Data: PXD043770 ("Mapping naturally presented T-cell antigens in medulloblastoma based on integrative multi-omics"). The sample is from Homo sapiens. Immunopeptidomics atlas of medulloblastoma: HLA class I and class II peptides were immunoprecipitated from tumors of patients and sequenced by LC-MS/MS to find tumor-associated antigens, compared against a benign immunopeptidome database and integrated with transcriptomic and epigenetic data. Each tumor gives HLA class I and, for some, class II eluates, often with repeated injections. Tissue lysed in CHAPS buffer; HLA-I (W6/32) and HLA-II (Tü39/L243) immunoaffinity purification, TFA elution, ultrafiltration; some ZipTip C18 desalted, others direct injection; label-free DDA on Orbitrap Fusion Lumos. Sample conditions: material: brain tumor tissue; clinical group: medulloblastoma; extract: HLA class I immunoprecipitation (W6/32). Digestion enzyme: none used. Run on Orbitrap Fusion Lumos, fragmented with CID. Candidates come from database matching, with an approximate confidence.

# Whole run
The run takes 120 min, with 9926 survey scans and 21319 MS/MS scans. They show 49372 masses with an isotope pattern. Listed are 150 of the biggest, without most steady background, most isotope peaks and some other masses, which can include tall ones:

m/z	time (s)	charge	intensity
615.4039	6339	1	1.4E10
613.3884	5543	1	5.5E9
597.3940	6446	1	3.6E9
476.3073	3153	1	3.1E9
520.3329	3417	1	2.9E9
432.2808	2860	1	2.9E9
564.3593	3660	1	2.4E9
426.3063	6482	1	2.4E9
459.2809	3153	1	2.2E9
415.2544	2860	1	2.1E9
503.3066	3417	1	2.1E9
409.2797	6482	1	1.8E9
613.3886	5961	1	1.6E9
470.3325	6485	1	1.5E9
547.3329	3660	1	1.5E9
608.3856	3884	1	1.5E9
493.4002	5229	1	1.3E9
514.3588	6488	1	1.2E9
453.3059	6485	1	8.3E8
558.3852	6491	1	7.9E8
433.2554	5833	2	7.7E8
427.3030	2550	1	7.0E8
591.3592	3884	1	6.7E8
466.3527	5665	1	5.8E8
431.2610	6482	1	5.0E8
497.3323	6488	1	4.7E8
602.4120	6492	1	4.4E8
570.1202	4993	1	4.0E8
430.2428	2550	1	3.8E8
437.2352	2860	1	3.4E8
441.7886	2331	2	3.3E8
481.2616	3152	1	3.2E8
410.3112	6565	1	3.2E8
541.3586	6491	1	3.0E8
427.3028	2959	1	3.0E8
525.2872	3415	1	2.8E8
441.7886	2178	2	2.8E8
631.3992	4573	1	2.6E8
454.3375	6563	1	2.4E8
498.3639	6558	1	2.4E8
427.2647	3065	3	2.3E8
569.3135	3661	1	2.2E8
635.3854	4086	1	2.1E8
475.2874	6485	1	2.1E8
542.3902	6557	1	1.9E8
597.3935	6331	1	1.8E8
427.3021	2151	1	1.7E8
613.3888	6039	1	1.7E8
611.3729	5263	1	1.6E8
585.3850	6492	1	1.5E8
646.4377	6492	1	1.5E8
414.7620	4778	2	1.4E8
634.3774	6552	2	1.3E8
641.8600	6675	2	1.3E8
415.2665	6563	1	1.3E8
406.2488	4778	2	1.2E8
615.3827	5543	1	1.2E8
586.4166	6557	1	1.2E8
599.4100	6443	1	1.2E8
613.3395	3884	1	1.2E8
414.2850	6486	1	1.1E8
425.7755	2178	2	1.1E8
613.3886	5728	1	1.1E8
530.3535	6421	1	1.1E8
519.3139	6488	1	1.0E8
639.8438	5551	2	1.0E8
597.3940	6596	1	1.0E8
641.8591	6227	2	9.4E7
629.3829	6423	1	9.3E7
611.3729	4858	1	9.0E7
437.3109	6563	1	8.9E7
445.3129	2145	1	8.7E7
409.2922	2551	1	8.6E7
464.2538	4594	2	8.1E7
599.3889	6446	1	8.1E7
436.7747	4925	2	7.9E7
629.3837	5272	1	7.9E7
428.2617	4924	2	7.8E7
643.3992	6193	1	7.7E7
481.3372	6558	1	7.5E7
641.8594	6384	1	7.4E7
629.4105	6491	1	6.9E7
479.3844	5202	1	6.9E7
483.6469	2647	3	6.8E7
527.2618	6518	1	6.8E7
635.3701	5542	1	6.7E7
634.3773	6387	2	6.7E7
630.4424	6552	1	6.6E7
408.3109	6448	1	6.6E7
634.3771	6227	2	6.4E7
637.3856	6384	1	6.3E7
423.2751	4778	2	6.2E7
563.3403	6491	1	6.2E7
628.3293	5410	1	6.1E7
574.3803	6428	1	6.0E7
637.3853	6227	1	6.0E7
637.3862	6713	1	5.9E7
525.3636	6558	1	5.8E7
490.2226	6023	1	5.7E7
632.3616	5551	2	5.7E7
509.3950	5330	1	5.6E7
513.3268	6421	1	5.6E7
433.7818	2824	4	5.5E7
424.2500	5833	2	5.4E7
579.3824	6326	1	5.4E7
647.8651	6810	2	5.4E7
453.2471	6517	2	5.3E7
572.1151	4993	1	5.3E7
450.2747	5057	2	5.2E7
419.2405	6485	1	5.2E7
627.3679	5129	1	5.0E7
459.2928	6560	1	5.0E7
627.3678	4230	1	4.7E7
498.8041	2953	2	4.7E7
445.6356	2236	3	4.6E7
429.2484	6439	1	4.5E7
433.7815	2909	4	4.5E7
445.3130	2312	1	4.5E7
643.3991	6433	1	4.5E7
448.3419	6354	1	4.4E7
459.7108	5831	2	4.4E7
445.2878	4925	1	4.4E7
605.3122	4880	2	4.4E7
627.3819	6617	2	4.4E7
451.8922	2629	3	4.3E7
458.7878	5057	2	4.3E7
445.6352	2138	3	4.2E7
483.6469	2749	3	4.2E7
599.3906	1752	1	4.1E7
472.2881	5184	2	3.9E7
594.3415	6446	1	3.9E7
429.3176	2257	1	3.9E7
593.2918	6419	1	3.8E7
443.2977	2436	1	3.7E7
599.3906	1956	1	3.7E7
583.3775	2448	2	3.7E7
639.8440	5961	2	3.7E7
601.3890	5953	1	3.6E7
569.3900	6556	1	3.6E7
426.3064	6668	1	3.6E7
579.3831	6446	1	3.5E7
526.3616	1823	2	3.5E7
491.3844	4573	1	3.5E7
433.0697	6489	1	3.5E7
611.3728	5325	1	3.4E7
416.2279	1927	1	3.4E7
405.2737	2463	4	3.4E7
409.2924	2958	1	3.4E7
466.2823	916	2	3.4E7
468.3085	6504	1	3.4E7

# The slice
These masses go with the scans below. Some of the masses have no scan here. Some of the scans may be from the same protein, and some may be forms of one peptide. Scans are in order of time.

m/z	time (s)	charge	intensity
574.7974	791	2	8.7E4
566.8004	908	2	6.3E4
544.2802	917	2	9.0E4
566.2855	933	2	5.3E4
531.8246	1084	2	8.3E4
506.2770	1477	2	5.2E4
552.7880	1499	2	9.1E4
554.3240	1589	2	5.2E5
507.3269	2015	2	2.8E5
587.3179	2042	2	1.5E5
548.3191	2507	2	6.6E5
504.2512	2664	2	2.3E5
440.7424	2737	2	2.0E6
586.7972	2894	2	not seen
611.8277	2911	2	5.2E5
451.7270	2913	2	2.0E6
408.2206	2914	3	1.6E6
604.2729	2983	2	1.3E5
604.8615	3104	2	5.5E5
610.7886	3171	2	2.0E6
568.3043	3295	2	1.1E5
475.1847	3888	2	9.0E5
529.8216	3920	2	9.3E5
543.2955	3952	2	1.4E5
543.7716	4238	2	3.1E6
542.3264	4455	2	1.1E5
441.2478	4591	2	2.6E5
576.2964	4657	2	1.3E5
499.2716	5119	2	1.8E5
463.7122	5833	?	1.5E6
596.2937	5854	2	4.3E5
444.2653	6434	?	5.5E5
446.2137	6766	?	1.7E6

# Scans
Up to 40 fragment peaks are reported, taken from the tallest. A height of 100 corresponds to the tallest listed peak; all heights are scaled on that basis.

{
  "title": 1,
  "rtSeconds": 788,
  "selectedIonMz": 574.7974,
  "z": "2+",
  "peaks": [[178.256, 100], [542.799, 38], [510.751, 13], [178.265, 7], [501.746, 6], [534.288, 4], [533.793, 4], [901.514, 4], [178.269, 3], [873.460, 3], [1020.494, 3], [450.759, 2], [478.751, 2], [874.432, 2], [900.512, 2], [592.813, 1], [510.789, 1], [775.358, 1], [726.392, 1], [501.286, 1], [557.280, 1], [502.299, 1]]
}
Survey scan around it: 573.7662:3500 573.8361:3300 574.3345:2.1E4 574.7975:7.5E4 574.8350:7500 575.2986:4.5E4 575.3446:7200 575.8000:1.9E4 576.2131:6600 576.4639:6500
Peptide candidates:
#1 KM[+15.9949]FSHQVQK - very likely, 90%
Ion assignments: 478.751 -> y8-CH4SO^2+, 501.746 -> b8^2+, 502.299 -> y4, 510.751 -> y8^2+, 542.799 -> prec-CH4SO^2+, 726.392 -> y6, 775.358 -> b6, 873.460 -> y7, 874.432 -> b7, 1020.494 -> y8

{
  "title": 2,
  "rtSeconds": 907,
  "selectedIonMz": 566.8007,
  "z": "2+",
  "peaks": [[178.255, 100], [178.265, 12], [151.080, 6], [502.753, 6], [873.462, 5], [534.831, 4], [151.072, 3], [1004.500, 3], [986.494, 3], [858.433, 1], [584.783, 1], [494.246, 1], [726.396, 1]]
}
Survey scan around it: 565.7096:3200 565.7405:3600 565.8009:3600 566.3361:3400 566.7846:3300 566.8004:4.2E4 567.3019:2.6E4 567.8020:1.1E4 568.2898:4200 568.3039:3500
Relative to scan 1, this peptide measures about 15.99 Da lighter. The peaks in common include scan 1's y6 and y7. Shifted by that mass, divided by the ion's charge: scan 1's b7 to 858.433, y8 to 1004.500, y8^2+ to 502.753.
Peptide candidates:
#1 KMFSHQVQK - very likely, 90%
Ion assignments: 494.246 -> b4, 502.753 -> y8^2+, 726.396 -> y6, 858.433 -> b7, 873.462 -> y7, 986.494 -> b8, 1004.500 -> y8

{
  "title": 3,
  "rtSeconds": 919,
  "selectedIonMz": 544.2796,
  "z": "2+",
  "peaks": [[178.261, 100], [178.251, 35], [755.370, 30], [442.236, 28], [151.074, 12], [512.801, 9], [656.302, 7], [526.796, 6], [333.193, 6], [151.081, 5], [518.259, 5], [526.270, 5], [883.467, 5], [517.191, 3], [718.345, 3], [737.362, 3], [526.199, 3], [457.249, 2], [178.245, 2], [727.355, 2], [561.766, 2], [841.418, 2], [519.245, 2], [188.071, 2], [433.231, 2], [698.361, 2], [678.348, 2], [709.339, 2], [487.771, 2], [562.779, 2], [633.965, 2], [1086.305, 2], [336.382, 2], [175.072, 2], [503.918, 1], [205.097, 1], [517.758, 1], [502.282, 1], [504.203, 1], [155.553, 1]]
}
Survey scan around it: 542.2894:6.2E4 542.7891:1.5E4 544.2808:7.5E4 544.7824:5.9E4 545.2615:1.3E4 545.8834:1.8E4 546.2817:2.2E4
Peptide candidates:
#1 SSSKEHVKW - near certain, 99%
Ion assignments: 175.072 -> b2, 205.097 -> y1, 333.193 -> y2, 433.231 -> b8-H2O^2+, 442.236 -> b8^2+, 457.249 -> y7^2+, 519.245 -> b5, 656.302 -> b6, 698.361 -> y5, 737.362 -> b7-H2O, 755.370 -> b7, 883.467 -> b8

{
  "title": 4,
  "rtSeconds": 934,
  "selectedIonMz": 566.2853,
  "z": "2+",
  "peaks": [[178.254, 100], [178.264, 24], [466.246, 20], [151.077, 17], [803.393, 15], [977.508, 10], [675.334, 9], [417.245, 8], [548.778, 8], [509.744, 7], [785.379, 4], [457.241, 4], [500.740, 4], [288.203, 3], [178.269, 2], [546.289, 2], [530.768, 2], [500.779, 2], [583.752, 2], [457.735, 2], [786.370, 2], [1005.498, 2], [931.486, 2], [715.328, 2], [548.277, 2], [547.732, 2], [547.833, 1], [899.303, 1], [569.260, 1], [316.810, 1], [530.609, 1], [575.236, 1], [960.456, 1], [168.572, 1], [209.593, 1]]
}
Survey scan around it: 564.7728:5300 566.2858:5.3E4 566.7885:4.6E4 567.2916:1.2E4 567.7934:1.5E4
Peptide candidates:
#1 AEKQEEERL - near certain, 99%
Ion assignments: 288.203 -> y2, 417.245 -> y3, 457.241 -> b4, 457.735 -> y7-NH3^2+, 466.246 -> y7^2+, 500.740 -> b8^2+, 530.768 -> y8^2+, 546.289 -> y4, 569.260 -> b5-NH3, 675.334 -> y5, 715.328 -> b6, 785.379 -> y6-H2O, 786.370 -> y6-NH3, 803.393 -> y6, 931.486 -> y7

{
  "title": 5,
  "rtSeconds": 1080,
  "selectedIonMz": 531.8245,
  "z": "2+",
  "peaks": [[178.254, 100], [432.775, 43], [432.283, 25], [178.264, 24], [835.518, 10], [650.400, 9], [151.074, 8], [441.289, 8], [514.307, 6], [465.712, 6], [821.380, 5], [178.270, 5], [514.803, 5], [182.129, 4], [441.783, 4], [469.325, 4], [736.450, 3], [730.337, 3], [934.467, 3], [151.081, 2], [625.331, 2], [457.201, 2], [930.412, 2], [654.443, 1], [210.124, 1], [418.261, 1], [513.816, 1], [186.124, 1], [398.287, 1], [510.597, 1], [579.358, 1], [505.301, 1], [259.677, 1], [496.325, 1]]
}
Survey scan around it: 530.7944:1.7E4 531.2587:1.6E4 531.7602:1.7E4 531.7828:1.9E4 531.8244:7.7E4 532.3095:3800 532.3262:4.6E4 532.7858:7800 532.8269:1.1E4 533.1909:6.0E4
Peptide candidates:
#1 QVGKARLKY - near certain, 99%
Ion assignments: 210.124 -> b2-H2O, 398.287 -> int. RLK, 418.261 -> y7^2+, 432.283 -> b8-H2O^2+, 432.775 -> b8-NH3^2+, 441.289 -> b8^2+, 469.325 -> int. KARL, 579.358 -> y4, 650.400 -> y5, 736.450 -> b7-NH3, 835.518 -> y7

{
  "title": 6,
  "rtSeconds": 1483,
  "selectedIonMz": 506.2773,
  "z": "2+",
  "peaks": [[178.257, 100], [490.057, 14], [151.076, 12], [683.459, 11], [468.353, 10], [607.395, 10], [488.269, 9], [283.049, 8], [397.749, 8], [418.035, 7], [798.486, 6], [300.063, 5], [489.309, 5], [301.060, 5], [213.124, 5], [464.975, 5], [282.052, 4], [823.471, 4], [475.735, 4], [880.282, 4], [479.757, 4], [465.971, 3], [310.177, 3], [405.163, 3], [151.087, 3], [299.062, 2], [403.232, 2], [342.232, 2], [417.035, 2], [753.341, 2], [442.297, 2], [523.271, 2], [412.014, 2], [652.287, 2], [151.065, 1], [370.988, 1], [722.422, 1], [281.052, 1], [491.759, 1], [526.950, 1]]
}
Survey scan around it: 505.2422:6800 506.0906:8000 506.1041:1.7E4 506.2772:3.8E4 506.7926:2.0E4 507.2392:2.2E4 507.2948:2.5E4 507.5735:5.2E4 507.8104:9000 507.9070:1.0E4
Peptide candidates:
#1 STTDPLIHK - very likely, 85%
#2 something else - long shot, 15%
Ion assignments: 403.232 -> y7-H2O^2+, 405.163 -> b4, 607.395 -> y5, 722.422 -> y6, 823.471 -> y7

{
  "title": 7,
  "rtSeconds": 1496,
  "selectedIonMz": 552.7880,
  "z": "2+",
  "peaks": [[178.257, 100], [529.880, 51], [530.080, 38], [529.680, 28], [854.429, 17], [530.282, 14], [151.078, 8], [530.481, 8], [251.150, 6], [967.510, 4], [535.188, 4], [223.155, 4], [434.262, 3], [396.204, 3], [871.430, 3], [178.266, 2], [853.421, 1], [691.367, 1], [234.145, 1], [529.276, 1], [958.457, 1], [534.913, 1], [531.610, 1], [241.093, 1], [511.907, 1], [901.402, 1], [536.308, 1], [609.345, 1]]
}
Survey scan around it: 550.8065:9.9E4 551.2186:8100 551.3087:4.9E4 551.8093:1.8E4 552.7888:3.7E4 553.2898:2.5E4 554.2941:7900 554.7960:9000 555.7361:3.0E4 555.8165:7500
Peptide candidates:
#1 HLYQESISK - very likely, 90%
Ion assignments: 223.155 -> a2, 234.145 -> y2, 251.150 -> b2, 396.204 -> b3-H2O, 434.262 -> y4, 691.367 -> y6, 853.421 -> b7-H2O, 854.429 -> y7, 871.430 -> b7, 958.457 -> b8, 967.510 -> y8

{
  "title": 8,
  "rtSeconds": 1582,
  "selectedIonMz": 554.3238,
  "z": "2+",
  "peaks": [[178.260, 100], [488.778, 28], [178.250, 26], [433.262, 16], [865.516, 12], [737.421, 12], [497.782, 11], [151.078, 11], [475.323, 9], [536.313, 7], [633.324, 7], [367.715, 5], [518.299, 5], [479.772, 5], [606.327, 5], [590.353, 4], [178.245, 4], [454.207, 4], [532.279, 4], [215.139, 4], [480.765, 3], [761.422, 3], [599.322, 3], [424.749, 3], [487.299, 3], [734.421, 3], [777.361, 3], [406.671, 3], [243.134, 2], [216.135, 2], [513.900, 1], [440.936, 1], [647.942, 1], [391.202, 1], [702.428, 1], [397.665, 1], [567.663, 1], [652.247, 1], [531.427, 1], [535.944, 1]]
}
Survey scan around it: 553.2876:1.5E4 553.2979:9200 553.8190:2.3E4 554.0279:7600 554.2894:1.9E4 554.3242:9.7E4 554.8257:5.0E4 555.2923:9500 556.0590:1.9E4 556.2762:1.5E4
Peptide candidates:
#1 IEKFDKSKL - near certain, 99%
Ion assignments: 215.139 -> a2, 243.134 -> b2, 424.749 -> y7-NH3^2+, 433.262 -> y7^2+, 475.323 -> y4, 479.772 -> b8-H2O^2+, 488.778 -> b8^2+, 497.782 -> y8^2+, 518.299 -> b4, 590.353 -> y5, 633.324 -> b5, 737.421 -> y6, 761.422 -> b6, 865.516 -> y7

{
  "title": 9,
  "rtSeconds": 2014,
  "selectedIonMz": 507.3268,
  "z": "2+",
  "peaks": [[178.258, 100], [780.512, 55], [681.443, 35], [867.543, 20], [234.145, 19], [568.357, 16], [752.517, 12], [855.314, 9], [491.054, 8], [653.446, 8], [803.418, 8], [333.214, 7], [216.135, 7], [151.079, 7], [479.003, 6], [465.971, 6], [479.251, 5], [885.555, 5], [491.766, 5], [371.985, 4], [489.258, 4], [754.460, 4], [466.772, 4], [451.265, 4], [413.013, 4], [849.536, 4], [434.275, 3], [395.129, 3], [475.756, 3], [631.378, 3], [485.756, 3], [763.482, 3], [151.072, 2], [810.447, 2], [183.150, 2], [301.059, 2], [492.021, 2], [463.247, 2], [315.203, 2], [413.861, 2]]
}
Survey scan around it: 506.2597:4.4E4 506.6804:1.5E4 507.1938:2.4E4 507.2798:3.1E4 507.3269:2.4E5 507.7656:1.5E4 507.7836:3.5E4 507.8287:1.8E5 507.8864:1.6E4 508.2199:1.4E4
Peptide candidates:
#1 RLIQGLVSK - toss-up, 50%
#2 RLLQGLVSK - toss-up, 50%
Ion assignments (best match): 216.135 -> y2-H2O, 234.145 -> y2, 315.203 -> y3-H2O, 333.214 -> y3, 434.275 -> b8^2+, 568.357 -> b5, 631.378 -> y6, 653.446 -> a6, 681.443 -> b6, 752.517 -> a7, 763.482 -> b7-NH3, 780.512 -> b7, 849.536 -> b8-H2O, 867.543 -> b8

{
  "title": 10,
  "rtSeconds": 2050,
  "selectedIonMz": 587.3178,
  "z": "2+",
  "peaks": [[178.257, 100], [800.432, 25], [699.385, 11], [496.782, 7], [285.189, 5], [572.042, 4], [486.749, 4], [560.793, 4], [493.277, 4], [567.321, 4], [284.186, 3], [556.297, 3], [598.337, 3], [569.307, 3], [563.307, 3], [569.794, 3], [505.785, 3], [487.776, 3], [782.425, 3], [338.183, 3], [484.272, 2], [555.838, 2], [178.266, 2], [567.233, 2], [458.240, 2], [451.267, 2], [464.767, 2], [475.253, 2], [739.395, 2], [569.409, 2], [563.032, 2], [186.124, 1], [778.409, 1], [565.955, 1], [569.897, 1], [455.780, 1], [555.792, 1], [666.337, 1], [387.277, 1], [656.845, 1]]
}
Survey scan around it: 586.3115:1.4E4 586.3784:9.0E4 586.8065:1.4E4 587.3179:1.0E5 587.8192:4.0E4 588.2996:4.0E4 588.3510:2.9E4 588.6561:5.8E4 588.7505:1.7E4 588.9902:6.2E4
Peptide candidates:
#1 STGKTTFIRY - near certain, 99%
Ion assignments: 338.183 -> y2, 451.267 -> y3, 464.767 -> y7^2+, 475.253 -> b5, 484.272 -> y8-H2O^2+, 487.776 -> b9-H2O^2+, 493.277 -> y8^2+, 496.782 -> b9^2+, 598.337 -> y4, 699.385 -> y5, 782.425 -> y6-H2O, 800.432 -> y6

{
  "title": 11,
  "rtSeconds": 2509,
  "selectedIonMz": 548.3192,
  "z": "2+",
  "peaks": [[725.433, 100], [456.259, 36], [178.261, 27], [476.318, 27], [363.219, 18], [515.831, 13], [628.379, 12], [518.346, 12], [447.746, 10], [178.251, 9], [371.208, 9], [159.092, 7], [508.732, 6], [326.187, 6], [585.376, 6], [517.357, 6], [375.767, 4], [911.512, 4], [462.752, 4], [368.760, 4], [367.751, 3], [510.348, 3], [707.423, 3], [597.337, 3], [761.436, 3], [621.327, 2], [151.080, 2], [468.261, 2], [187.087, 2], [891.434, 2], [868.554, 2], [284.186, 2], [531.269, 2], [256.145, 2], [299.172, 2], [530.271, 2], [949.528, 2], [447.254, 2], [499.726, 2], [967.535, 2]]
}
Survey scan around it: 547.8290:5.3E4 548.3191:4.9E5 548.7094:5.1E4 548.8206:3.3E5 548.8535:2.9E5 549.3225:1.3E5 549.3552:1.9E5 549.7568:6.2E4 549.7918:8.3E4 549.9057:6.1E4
Peptide candidates:
#1 ALWPPVREK - near certain, 99%
Ion assignments: 159.092 -> imm W, 363.219 -> y6^2+, 371.208 -> b3, 447.254 -> y7-H2O^2+, 447.746 -> y7-NH3^2+, 456.259 -> y7^2+, 468.261 -> b4, 628.379 -> y5, 707.423 -> y6-H2O, 725.433 -> y6, 911.512 -> y7, 949.528 -> b8

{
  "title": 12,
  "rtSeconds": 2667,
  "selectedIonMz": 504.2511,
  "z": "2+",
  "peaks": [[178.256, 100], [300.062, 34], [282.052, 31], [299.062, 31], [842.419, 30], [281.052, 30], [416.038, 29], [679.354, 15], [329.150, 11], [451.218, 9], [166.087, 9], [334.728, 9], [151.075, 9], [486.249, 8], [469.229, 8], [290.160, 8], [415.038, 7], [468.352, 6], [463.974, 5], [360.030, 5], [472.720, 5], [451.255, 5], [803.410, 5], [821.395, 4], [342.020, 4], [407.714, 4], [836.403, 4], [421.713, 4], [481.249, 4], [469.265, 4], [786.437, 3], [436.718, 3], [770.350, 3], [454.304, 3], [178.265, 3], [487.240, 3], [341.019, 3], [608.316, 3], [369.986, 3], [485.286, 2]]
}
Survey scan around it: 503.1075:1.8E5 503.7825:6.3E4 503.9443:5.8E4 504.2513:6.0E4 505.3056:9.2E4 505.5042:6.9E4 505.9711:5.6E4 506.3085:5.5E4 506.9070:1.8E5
Peptide candidates:
#1 VSNGHIAYF - near certain, 99%
Ion assignments: 166.087 -> y1, 329.150 -> y2, 421.713 -> b8^2+, 608.316 -> b6, 679.354 -> b7, 821.395 -> y7, 842.419 -> b8

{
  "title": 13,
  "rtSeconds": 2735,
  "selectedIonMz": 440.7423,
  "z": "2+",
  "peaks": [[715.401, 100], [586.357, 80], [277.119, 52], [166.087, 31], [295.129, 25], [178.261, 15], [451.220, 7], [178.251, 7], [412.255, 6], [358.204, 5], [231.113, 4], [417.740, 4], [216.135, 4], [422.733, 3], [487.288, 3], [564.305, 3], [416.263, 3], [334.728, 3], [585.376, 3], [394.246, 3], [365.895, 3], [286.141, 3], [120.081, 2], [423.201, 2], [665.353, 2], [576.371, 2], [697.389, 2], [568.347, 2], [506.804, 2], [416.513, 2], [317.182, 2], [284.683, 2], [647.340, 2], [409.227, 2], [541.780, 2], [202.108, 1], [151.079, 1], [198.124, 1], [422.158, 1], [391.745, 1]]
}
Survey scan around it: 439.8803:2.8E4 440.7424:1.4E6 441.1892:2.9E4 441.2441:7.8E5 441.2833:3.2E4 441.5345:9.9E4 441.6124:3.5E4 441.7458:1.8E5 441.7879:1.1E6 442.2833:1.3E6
Peptide candidates:
#1 KSTIGVEF - near certain, 99%
Ion assignments: 120.081 -> imm F, 166.087 -> y1, 198.124 -> b2-H2O, 216.135 -> b2, 277.119 -> y2-H2O, 286.141 -> int. GVE, 295.129 -> y2, 317.182 -> b3, 358.204 -> b7^2+, 412.255 -> b4-H2O, 451.220 -> y4, 487.288 -> b5, 564.305 -> y5, 568.347 -> b6-H2O, 586.357 -> b6, 647.340 -> y6-H2O, 665.353 -> y6, 697.389 -> b7-H2O, 715.401 -> b7

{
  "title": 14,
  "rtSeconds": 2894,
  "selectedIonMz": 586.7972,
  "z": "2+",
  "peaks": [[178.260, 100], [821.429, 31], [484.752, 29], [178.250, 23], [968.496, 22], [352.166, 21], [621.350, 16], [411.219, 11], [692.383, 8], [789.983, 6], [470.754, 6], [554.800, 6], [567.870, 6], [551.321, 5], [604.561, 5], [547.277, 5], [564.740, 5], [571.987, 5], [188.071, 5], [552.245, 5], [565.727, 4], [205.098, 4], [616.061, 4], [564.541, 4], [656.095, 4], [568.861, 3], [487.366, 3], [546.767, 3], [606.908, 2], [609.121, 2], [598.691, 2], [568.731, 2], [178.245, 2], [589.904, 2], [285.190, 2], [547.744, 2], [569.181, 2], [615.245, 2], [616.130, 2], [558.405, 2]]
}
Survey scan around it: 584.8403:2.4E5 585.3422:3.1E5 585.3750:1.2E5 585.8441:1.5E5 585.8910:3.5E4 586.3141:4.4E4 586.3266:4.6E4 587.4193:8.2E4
Peptide candidates:
#1 RVHEVAEFW - near certain, 99%
Ion assignments: 205.098 -> y1, 352.166 -> y2, 411.219 -> b7^2+, 484.752 -> b8^2+, 552.245 -> y4, 621.350 -> b5, 692.383 -> b6, 821.429 -> b7, 968.496 -> b8

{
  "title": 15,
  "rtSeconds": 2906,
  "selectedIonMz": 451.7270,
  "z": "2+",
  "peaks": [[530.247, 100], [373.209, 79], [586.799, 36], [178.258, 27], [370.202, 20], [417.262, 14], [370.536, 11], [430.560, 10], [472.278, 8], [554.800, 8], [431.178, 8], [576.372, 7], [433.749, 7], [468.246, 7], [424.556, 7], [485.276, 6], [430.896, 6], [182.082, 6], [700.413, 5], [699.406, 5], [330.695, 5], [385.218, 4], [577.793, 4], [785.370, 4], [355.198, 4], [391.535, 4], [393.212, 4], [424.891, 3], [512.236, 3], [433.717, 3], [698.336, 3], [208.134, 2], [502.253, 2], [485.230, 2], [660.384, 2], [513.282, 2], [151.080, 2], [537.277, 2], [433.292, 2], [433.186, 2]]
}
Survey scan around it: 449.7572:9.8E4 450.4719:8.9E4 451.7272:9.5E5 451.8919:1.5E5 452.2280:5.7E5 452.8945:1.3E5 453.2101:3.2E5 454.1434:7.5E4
Peptide candidates:
#1 SDVEVPASV - near certain, 99%
Ion assignments: 355.198 -> y4-H2O, 373.209 -> y4, 431.178 -> b4, 472.278 -> y5, 502.253 -> a5, 512.236 -> b5-H2O, 530.247 -> b5, 698.336 -> b7, 785.370 -> b8

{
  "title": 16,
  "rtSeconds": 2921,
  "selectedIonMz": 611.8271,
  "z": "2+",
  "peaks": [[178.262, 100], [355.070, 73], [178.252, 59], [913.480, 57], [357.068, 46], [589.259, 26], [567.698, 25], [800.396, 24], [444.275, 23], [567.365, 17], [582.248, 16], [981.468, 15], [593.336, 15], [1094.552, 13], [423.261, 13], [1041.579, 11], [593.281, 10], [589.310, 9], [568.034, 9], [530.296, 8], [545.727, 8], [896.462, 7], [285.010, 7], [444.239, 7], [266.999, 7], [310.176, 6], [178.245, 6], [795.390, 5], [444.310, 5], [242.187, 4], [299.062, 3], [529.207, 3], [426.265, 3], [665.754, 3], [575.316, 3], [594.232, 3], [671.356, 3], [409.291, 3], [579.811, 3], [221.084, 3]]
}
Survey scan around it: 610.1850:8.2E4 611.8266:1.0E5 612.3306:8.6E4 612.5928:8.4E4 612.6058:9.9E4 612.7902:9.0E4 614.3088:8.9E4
Peptide candidates:
#1 KLWNEELKY - near certain, 99%
Ion assignments: 242.187 -> b2, 310.176 -> y2, 423.261 -> y3, 671.356 -> b5, 795.390 -> y6, 800.396 -> b6, 896.462 -> b7-NH3, 913.480 -> b7, 981.468 -> y7, 1041.579 -> b8, 1094.552 -> y8

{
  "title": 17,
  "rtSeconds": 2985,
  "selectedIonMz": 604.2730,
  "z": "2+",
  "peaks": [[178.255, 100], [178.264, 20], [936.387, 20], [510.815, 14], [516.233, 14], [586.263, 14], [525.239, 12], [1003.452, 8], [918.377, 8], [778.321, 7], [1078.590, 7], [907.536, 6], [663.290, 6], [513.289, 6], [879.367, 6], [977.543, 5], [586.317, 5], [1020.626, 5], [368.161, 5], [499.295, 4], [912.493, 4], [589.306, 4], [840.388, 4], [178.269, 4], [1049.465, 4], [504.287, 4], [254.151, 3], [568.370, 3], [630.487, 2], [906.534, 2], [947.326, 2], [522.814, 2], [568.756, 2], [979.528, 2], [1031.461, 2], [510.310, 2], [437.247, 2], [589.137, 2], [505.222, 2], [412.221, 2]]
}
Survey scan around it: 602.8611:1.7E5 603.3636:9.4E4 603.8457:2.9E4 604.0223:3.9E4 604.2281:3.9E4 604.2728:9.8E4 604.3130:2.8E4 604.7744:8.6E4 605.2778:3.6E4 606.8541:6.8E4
Peptide candidates:
#1 ASLGTDGTHYW - near certain, 99%
Ion assignments: 254.151 -> b3-H2O, 368.161 -> y2, 412.221 -> b5-H2O, 505.222 -> y3, 516.233 -> y9-H2O^2+, 525.239 -> y9^2+, 568.756 -> y10^2+, 663.290 -> y5, 778.321 -> y6, 840.388 -> b9, 879.367 -> y7, 918.377 -> y8-H2O, 936.387 -> y8, 1003.452 -> b10, 1031.461 -> y9-H2O, 1049.465 -> y9

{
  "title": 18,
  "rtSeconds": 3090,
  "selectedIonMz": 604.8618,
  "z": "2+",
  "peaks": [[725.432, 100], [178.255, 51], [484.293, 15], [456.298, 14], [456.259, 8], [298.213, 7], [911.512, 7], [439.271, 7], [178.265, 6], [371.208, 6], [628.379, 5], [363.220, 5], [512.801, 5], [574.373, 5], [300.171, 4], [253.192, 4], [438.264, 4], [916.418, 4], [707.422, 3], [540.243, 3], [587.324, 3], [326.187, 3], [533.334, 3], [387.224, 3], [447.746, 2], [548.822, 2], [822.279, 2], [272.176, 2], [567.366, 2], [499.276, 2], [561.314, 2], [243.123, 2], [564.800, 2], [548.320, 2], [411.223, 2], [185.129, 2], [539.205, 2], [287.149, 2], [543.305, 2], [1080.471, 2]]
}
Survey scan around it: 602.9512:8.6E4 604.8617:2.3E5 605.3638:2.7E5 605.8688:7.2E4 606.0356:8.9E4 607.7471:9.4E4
Compared with scan 11, this peptide measures about 113.09 Da heavier. The peaks in common include scan 11's y5, y6, y6^2+, y7 and y7^2+. Shifted by that mass: scan 11's b3 to 484.293 (b4 here).
Peptide candidates:
#1 IALWPPVREK - near certain, 99%
Ion assignments: 185.129 -> b2, 272.176 -> int. LW-CO, 298.213 -> b3, 300.171 -> int. LW, 363.220 -> y6^2+, 371.208 -> int. ALW, 447.746 -> y7-NH3^2+, 456.259 -> y7^2+, 456.298 -> a4, 484.293 -> b4, 512.801 -> y8^2+, 548.320 -> y9^2+, 548.822 -> y9^2+ isotope, 628.379 -> y5, 707.422 -> y6-H2O, 725.432 -> y6, 911.512 -> y7

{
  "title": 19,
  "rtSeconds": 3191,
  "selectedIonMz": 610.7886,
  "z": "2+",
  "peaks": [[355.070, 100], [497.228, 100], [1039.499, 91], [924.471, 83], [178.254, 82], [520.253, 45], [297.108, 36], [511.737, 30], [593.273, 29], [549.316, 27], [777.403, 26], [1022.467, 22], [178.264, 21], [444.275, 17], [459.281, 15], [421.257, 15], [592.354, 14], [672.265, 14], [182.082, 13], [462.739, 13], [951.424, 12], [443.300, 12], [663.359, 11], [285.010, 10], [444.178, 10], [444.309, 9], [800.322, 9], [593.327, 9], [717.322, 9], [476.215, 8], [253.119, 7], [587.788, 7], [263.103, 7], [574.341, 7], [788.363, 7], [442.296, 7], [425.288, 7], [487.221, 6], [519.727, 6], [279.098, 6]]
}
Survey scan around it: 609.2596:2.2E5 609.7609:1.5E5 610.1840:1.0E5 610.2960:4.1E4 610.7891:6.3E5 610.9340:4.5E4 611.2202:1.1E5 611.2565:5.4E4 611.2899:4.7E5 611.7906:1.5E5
Peptide candidates:
#1 HLGIQNNFDY - near certain, 99%
Ion assignments: 182.082 -> y1, 263.103 -> int. FD, 279.098 -> y2-H2O, 297.108 -> y2, 421.257 -> b4, 444.178 -> y3, 462.739 -> b8^2+, 511.737 -> b9-NH3^2+, 520.253 -> b9^2+, 549.316 -> b5, 663.359 -> b6, 672.265 -> y5, 777.403 -> b7, 800.322 -> y6, 924.471 -> b8, 1022.467 -> b9-NH3, 1039.499 -> b9

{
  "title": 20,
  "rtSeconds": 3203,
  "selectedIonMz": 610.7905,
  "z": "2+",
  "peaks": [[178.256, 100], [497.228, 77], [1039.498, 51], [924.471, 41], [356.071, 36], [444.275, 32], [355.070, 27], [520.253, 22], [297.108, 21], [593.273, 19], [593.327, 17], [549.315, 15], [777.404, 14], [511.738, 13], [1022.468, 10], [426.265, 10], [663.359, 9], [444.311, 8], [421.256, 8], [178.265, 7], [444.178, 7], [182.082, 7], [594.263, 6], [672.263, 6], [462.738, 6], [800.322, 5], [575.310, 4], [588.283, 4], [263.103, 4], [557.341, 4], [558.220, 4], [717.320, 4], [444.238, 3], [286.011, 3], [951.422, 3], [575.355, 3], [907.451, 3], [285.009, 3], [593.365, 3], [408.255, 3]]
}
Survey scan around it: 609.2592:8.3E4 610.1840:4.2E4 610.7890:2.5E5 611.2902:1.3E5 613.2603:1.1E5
The same precursor as scan 19 and at about the same time. The peaks in common include that scan's b8^2+, b9, b9^2+, y1, y2, y3, y5 and y6.
Peptide candidates:
#1 HLGIQNNFDY - near certain, 99%
Ion assignments: 182.082 -> y1, 297.108 -> y2, 421.256 -> b4, 444.178 -> y3, 462.738 -> b8^2+, 511.738 -> b9-NH3^2+, 520.253 -> b9^2+, 549.315 -> b5, 558.220 -> y4, 663.359 -> b6, 672.263 -> y5, 777.404 -> b7, 800.322 -> y6, 907.451 -> b8-NH3, 924.471 -> b8, 1022.468 -> b9-NH3, 1039.498 -> b9

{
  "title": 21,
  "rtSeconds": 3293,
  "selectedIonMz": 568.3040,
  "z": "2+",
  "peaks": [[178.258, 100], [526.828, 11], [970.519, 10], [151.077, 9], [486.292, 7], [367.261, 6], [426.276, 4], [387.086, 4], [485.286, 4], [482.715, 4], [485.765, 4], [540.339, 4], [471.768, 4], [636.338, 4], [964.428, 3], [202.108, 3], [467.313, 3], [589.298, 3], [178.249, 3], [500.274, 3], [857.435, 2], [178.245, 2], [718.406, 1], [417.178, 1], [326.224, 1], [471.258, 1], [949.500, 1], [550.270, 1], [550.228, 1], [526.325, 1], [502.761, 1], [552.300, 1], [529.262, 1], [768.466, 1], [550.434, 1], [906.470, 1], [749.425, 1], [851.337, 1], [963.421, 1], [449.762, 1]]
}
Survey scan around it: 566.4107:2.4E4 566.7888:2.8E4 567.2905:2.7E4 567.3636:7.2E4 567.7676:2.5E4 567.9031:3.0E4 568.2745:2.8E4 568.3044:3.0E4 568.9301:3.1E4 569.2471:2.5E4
Peptide candidates:
#1 VSAEIKNDLF - very likely, 90%
Ion assignments: 485.765 -> b9^2+, 500.274 -> b5, 636.338 -> y5, 749.425 -> y6, 857.435 -> b8, 949.500 -> y8, 970.519 -> b9

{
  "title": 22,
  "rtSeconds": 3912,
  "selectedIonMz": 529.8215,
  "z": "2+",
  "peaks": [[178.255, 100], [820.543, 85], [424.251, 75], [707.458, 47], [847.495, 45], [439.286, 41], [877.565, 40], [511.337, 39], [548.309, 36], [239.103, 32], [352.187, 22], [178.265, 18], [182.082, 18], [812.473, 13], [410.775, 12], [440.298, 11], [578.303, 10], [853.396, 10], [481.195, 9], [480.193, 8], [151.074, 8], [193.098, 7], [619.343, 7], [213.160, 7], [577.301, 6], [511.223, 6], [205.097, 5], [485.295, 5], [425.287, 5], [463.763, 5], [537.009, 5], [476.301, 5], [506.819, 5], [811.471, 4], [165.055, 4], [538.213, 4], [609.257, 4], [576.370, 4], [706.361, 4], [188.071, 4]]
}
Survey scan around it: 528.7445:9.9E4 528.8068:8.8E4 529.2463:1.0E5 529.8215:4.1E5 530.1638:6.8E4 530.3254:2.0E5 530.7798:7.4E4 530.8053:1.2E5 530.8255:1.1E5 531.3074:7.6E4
Peptide candidates:
#1 RIGLAPVLGY - near certain, 99%
Ion assignments: 182.082 -> y1, 213.160 -> int. VL, 239.103 -> y2, 352.187 -> y3, 410.775 -> b8^2+, 439.286 -> b9^2+, 440.298 -> b4, 511.337 -> b5, 548.309 -> y5, 619.343 -> y6, 707.458 -> b7, 820.543 -> b8, 877.565 -> b9

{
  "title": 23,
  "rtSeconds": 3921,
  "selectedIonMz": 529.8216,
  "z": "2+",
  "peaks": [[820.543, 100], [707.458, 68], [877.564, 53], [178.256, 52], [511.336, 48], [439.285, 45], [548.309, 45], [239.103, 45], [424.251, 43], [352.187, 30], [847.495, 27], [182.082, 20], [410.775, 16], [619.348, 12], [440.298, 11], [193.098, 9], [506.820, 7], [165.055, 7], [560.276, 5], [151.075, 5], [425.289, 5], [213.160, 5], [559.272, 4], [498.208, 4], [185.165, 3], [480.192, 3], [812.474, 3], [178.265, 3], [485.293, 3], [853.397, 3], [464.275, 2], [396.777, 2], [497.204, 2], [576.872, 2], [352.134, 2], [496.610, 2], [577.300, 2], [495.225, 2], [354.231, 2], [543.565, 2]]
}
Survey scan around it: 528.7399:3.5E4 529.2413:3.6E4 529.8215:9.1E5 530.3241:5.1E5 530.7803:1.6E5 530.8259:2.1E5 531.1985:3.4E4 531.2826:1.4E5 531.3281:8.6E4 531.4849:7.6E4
The same precursor as scan 22 and at about the same time. Recurring here: scan 22's b8^2+, b9, b9^2+, y1, y2, y3, y5 and y6.
Peptide candidates:
#1 RIGLAPVLGY - near certain, 99%
Ion assignments: 182.082 -> y1, 185.165 -> int. VL-CO, 213.160 -> int. VL, 239.103 -> y2, 352.187 -> y3, 354.231 -> b7^2+, 410.775 -> b8^2+, 439.285 -> b9^2+, 440.298 -> b4, 511.336 -> b5, 548.309 -> y5, 619.348 -> y6, 707.458 -> b7, 820.543 -> b8, 877.564 -> b9

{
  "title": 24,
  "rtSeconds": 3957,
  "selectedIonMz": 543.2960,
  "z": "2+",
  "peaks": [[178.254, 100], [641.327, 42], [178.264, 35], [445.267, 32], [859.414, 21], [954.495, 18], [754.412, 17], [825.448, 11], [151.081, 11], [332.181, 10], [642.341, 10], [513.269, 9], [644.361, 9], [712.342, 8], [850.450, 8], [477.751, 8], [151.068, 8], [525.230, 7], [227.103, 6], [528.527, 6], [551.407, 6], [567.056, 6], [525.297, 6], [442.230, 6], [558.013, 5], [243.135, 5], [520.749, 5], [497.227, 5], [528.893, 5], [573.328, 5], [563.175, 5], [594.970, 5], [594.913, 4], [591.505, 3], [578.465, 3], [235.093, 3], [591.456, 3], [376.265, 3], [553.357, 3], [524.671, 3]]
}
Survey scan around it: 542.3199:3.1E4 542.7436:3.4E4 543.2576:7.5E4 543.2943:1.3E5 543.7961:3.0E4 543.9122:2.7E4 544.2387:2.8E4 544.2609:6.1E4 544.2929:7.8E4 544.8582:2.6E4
Peptide candidates:
#1 AELQAQIAEL - near certain, 99%
Ion assignments: 243.135 -> y2-H2O, 332.181 -> y3, 442.230 -> b4, 445.267 -> y4, 513.269 -> b5, 573.328 -> y5, 641.327 -> b6, 644.361 -> y6, 754.412 -> b7, 825.448 -> b8, 954.495 -> b9

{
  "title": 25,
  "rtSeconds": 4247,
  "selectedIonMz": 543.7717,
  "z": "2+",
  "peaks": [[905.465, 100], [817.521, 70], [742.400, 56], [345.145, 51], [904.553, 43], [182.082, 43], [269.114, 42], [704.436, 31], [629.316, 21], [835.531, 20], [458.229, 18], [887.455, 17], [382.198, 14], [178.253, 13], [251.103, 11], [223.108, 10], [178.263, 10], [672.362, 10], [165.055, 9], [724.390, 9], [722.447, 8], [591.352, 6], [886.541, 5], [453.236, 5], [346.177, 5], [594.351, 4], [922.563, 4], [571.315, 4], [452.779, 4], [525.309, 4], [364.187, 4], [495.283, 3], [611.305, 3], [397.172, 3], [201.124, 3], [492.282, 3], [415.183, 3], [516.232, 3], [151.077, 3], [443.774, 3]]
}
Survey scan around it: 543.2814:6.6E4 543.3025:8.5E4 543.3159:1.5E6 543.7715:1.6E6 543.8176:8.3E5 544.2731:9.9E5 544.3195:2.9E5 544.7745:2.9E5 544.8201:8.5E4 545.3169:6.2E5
Peptide candidates:
#1 EVGETLLYY - near certain, 99%
Ion assignments: 182.082 -> y1, 201.124 -> a2, 345.145 -> y2, 397.172 -> b4-H2O, 415.183 -> b4, 458.229 -> y3, 516.232 -> b5, 571.315 -> y4, 611.305 -> b6-H2O, 629.316 -> b6, 672.362 -> y5, 724.390 -> b7-H2O, 742.400 -> b7, 887.455 -> b8-H2O, 905.465 -> b8
Likely also present: YSLKVLLSY/2 at m/z 543.32, with 251.103 -> b2, 269.114 -> y2, 364.187 -> b3, 382.198 -> y3, 492.282 -> b4, 495.283 -> y4, 591.352 -> b5, 594.351 -> y5, 704.436 -> b6, 722.447 -> y6, 817.521 -> b7, 835.531 -> y7, 904.553 -> b8, 922.563 -> y8

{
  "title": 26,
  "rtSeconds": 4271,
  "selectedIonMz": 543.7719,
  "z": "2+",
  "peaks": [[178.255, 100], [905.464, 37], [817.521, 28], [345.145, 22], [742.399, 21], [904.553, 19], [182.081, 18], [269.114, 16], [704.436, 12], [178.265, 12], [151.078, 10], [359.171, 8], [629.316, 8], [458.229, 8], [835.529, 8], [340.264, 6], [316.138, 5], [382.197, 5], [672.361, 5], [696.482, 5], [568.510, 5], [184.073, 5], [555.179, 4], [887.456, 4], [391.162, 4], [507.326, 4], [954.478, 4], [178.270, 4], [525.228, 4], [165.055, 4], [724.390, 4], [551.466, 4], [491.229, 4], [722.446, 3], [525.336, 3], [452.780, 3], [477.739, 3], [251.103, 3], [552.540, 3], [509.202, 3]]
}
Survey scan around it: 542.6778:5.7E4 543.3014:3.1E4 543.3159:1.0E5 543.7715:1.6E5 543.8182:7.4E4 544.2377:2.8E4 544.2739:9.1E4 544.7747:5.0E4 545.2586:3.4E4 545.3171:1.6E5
Same precursor as scan 25 and at about the same time. The peaks in common include that scan's b6, b7, b8, y1, y2, y3 and y5.
Peptide candidates:
#1 EVGETLLYY - very likely, 95%
Ion assignments: 182.081 -> y1, 345.145 -> y2, 458.229 -> y3, 629.316 -> b6, 672.361 -> y5, 724.390 -> b7-H2O, 742.399 -> b7, 887.456 -> b8-H2O, 905.464 -> b8
Likely also present: YSLKVLLSY/2 at m/z 543.32, with 251.103 -> b2, 269.114 -> y2, 382.197 -> y3, 704.436 -> b6, 722.446 -> y6, 817.521 -> b7, 835.529 -> y7, 904.553 -> b8

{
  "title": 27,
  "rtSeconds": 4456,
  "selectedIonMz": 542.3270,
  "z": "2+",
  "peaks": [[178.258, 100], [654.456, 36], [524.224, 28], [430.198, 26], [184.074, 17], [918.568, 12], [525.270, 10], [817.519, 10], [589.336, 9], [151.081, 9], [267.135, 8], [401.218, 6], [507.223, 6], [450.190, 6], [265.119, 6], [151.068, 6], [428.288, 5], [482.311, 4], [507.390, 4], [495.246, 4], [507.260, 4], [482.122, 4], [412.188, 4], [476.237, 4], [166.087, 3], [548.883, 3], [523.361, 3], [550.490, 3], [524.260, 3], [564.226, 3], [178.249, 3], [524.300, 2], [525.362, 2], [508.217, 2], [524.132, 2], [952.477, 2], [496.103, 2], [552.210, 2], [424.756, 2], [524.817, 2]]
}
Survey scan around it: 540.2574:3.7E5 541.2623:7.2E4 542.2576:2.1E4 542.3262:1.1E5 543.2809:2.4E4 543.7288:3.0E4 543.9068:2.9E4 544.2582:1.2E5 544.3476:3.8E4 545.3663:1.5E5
Peptide candidates:
#1 KSVLLIYTF - near certain, 99%
Ion assignments: 166.087 -> y1, 267.135 -> y2, 412.188 -> y3-H2O, 428.288 -> b4, 430.198 -> y3, 523.361 -> b5-H2O, 525.270 -> y4-H2O, 654.456 -> b6, 817.519 -> b7, 918.568 -> b8

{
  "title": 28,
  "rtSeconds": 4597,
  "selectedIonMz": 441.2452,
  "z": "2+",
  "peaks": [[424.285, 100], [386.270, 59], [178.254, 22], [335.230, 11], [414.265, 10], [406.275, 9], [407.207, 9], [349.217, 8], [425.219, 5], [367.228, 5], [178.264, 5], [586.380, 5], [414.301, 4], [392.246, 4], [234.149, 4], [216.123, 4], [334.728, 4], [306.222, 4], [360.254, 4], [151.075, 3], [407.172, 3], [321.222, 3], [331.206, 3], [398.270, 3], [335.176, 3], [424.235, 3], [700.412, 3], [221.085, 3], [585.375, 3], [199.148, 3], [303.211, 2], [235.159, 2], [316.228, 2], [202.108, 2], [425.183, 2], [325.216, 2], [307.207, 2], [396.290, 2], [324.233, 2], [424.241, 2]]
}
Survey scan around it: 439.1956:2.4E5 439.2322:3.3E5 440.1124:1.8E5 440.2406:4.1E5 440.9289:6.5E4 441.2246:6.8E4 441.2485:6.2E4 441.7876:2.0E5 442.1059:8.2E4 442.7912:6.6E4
Peptide candidates: no reliable match

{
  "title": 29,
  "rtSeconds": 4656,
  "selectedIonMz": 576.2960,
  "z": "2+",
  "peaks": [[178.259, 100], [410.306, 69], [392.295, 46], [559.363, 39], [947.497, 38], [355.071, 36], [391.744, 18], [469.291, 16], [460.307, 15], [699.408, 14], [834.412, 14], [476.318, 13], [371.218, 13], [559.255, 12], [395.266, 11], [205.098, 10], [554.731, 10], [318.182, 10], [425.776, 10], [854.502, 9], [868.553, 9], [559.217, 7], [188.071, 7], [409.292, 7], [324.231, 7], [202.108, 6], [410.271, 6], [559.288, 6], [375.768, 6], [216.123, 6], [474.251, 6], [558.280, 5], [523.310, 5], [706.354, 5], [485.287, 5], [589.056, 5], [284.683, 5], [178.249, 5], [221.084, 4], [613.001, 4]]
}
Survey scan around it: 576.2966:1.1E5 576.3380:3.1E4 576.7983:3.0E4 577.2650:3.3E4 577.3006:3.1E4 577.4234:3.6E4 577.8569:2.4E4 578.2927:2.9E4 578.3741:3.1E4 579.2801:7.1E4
Peptide candidates:
#1 RSDSLFQLW - very likely, 90%
Ion assignments: 205.098 -> y1, 318.182 -> y2, 474.251 -> b8^2+, 559.288 -> b5, 706.354 -> b6, 834.412 -> b7, 947.497 -> b8

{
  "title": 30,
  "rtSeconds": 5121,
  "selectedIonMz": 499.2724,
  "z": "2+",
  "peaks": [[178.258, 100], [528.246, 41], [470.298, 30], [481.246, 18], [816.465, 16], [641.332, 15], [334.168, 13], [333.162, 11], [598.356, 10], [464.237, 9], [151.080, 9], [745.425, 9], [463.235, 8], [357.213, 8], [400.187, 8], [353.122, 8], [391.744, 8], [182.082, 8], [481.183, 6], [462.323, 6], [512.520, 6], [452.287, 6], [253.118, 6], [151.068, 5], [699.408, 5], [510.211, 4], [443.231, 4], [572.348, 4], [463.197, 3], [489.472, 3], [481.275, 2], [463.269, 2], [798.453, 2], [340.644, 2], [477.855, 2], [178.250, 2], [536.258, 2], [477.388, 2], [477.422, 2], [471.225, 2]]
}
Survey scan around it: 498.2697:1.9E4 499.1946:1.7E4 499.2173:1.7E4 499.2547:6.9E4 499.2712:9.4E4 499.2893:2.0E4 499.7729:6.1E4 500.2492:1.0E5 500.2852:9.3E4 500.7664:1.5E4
Peptide candidates:
#1 SVGLLGAFAY - near certain, 99%
Ion assignments: 182.082 -> y1, 253.118 -> y2, 357.213 -> b4, 400.187 -> y3, 452.287 -> b5-H2O, 470.298 -> b5, 471.225 -> y4, 528.246 -> y5, 598.356 -> b7, 641.332 -> y6, 745.425 -> b8, 798.453 -> b9-H2O, 816.465 -> b9

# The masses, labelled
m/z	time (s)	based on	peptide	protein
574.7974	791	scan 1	KM[+15.9949]FSHQVQK	TCAF1
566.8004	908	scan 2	KMFSHQVQK	TCAF1
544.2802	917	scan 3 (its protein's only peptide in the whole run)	SSSKEHVKW	RECQL (rests on one peptide)
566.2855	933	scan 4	AEKQEEERL	AIPL1
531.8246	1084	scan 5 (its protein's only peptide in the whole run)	QVGKARLKY	MGST2 (rests on one peptide)
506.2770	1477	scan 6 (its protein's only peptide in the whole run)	STTDPLIHK	GPRASP3 (rests on one peptide)
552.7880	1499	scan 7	HLYQESISK	TANC1
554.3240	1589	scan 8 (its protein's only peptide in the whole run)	IEKFDKSKL	TMSB4X (or a close relative) (rests on one peptide)
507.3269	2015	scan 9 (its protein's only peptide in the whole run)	RLIQGLVSK (I or L uncertain)	SLC22A2 (or a close relative) (rests on one peptide)
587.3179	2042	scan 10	STGKTTFIRY	EHD4 (or a close relative)
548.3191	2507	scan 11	ALWPPVREK	TCAF1
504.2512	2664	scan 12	VSNGHIAYF	NCKAP1
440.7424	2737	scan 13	KSTIGVEF	RAB11A (or a close relative)
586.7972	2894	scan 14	RVHEVAEFW	AIPL1
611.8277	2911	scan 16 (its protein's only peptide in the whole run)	KLWNEELKY	NDC80 (rests on one peptide)
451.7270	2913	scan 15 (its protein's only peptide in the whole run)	SDVEVPASV	ADD1 (rests on one peptide)
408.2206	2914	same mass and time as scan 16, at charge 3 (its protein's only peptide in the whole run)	KLWNEELKY	NDC80 (rests on one peptide)
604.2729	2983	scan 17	ASLGTDGTHYW	CRMP1 (or a close relative)
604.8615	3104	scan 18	IALWPPVREK	TCAF1
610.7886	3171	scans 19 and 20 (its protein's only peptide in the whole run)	HLGIQNNFDY	SAMHD1 (rests on one peptide)
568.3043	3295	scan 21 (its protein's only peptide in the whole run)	VSAEIKNDLF	SH3BP4 (rests on one peptide)
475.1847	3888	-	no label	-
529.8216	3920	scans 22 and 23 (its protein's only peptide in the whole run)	RIGLAPVLGY	CRLS1 (rests on one peptide)
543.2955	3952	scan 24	AELQAQIAEL	MYH9
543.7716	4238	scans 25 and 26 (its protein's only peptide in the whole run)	EVGETLLYY	POR (rests on one peptide)
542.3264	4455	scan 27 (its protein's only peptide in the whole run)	KSVLLIYTF	TSPAN6 (rests on one peptide)
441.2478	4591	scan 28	no label	-
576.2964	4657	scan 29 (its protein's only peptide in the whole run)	RSDSLFQLW	PHLDA2 (rests on one peptide)
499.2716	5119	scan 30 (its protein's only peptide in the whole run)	SVGLLGAFAY	TMEM115 (rests on one peptide)
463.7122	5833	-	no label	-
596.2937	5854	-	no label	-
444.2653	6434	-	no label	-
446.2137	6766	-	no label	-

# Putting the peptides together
- Scans 1, 2, 11 and 18: 3 peptides of TRPM8 channel-associated factor 1 (TCAF1, Q9Y4C2). These scans cover residues 800-809 and 871-879 of its 921 residues.
- Scans 4 and 14: 2 peptides of Aryl-hydrocarbon-interacting protein-like 1 (AIPL1, Q9NZN9). These scans cover residues 80-88 and 313-321 of its 384 residues.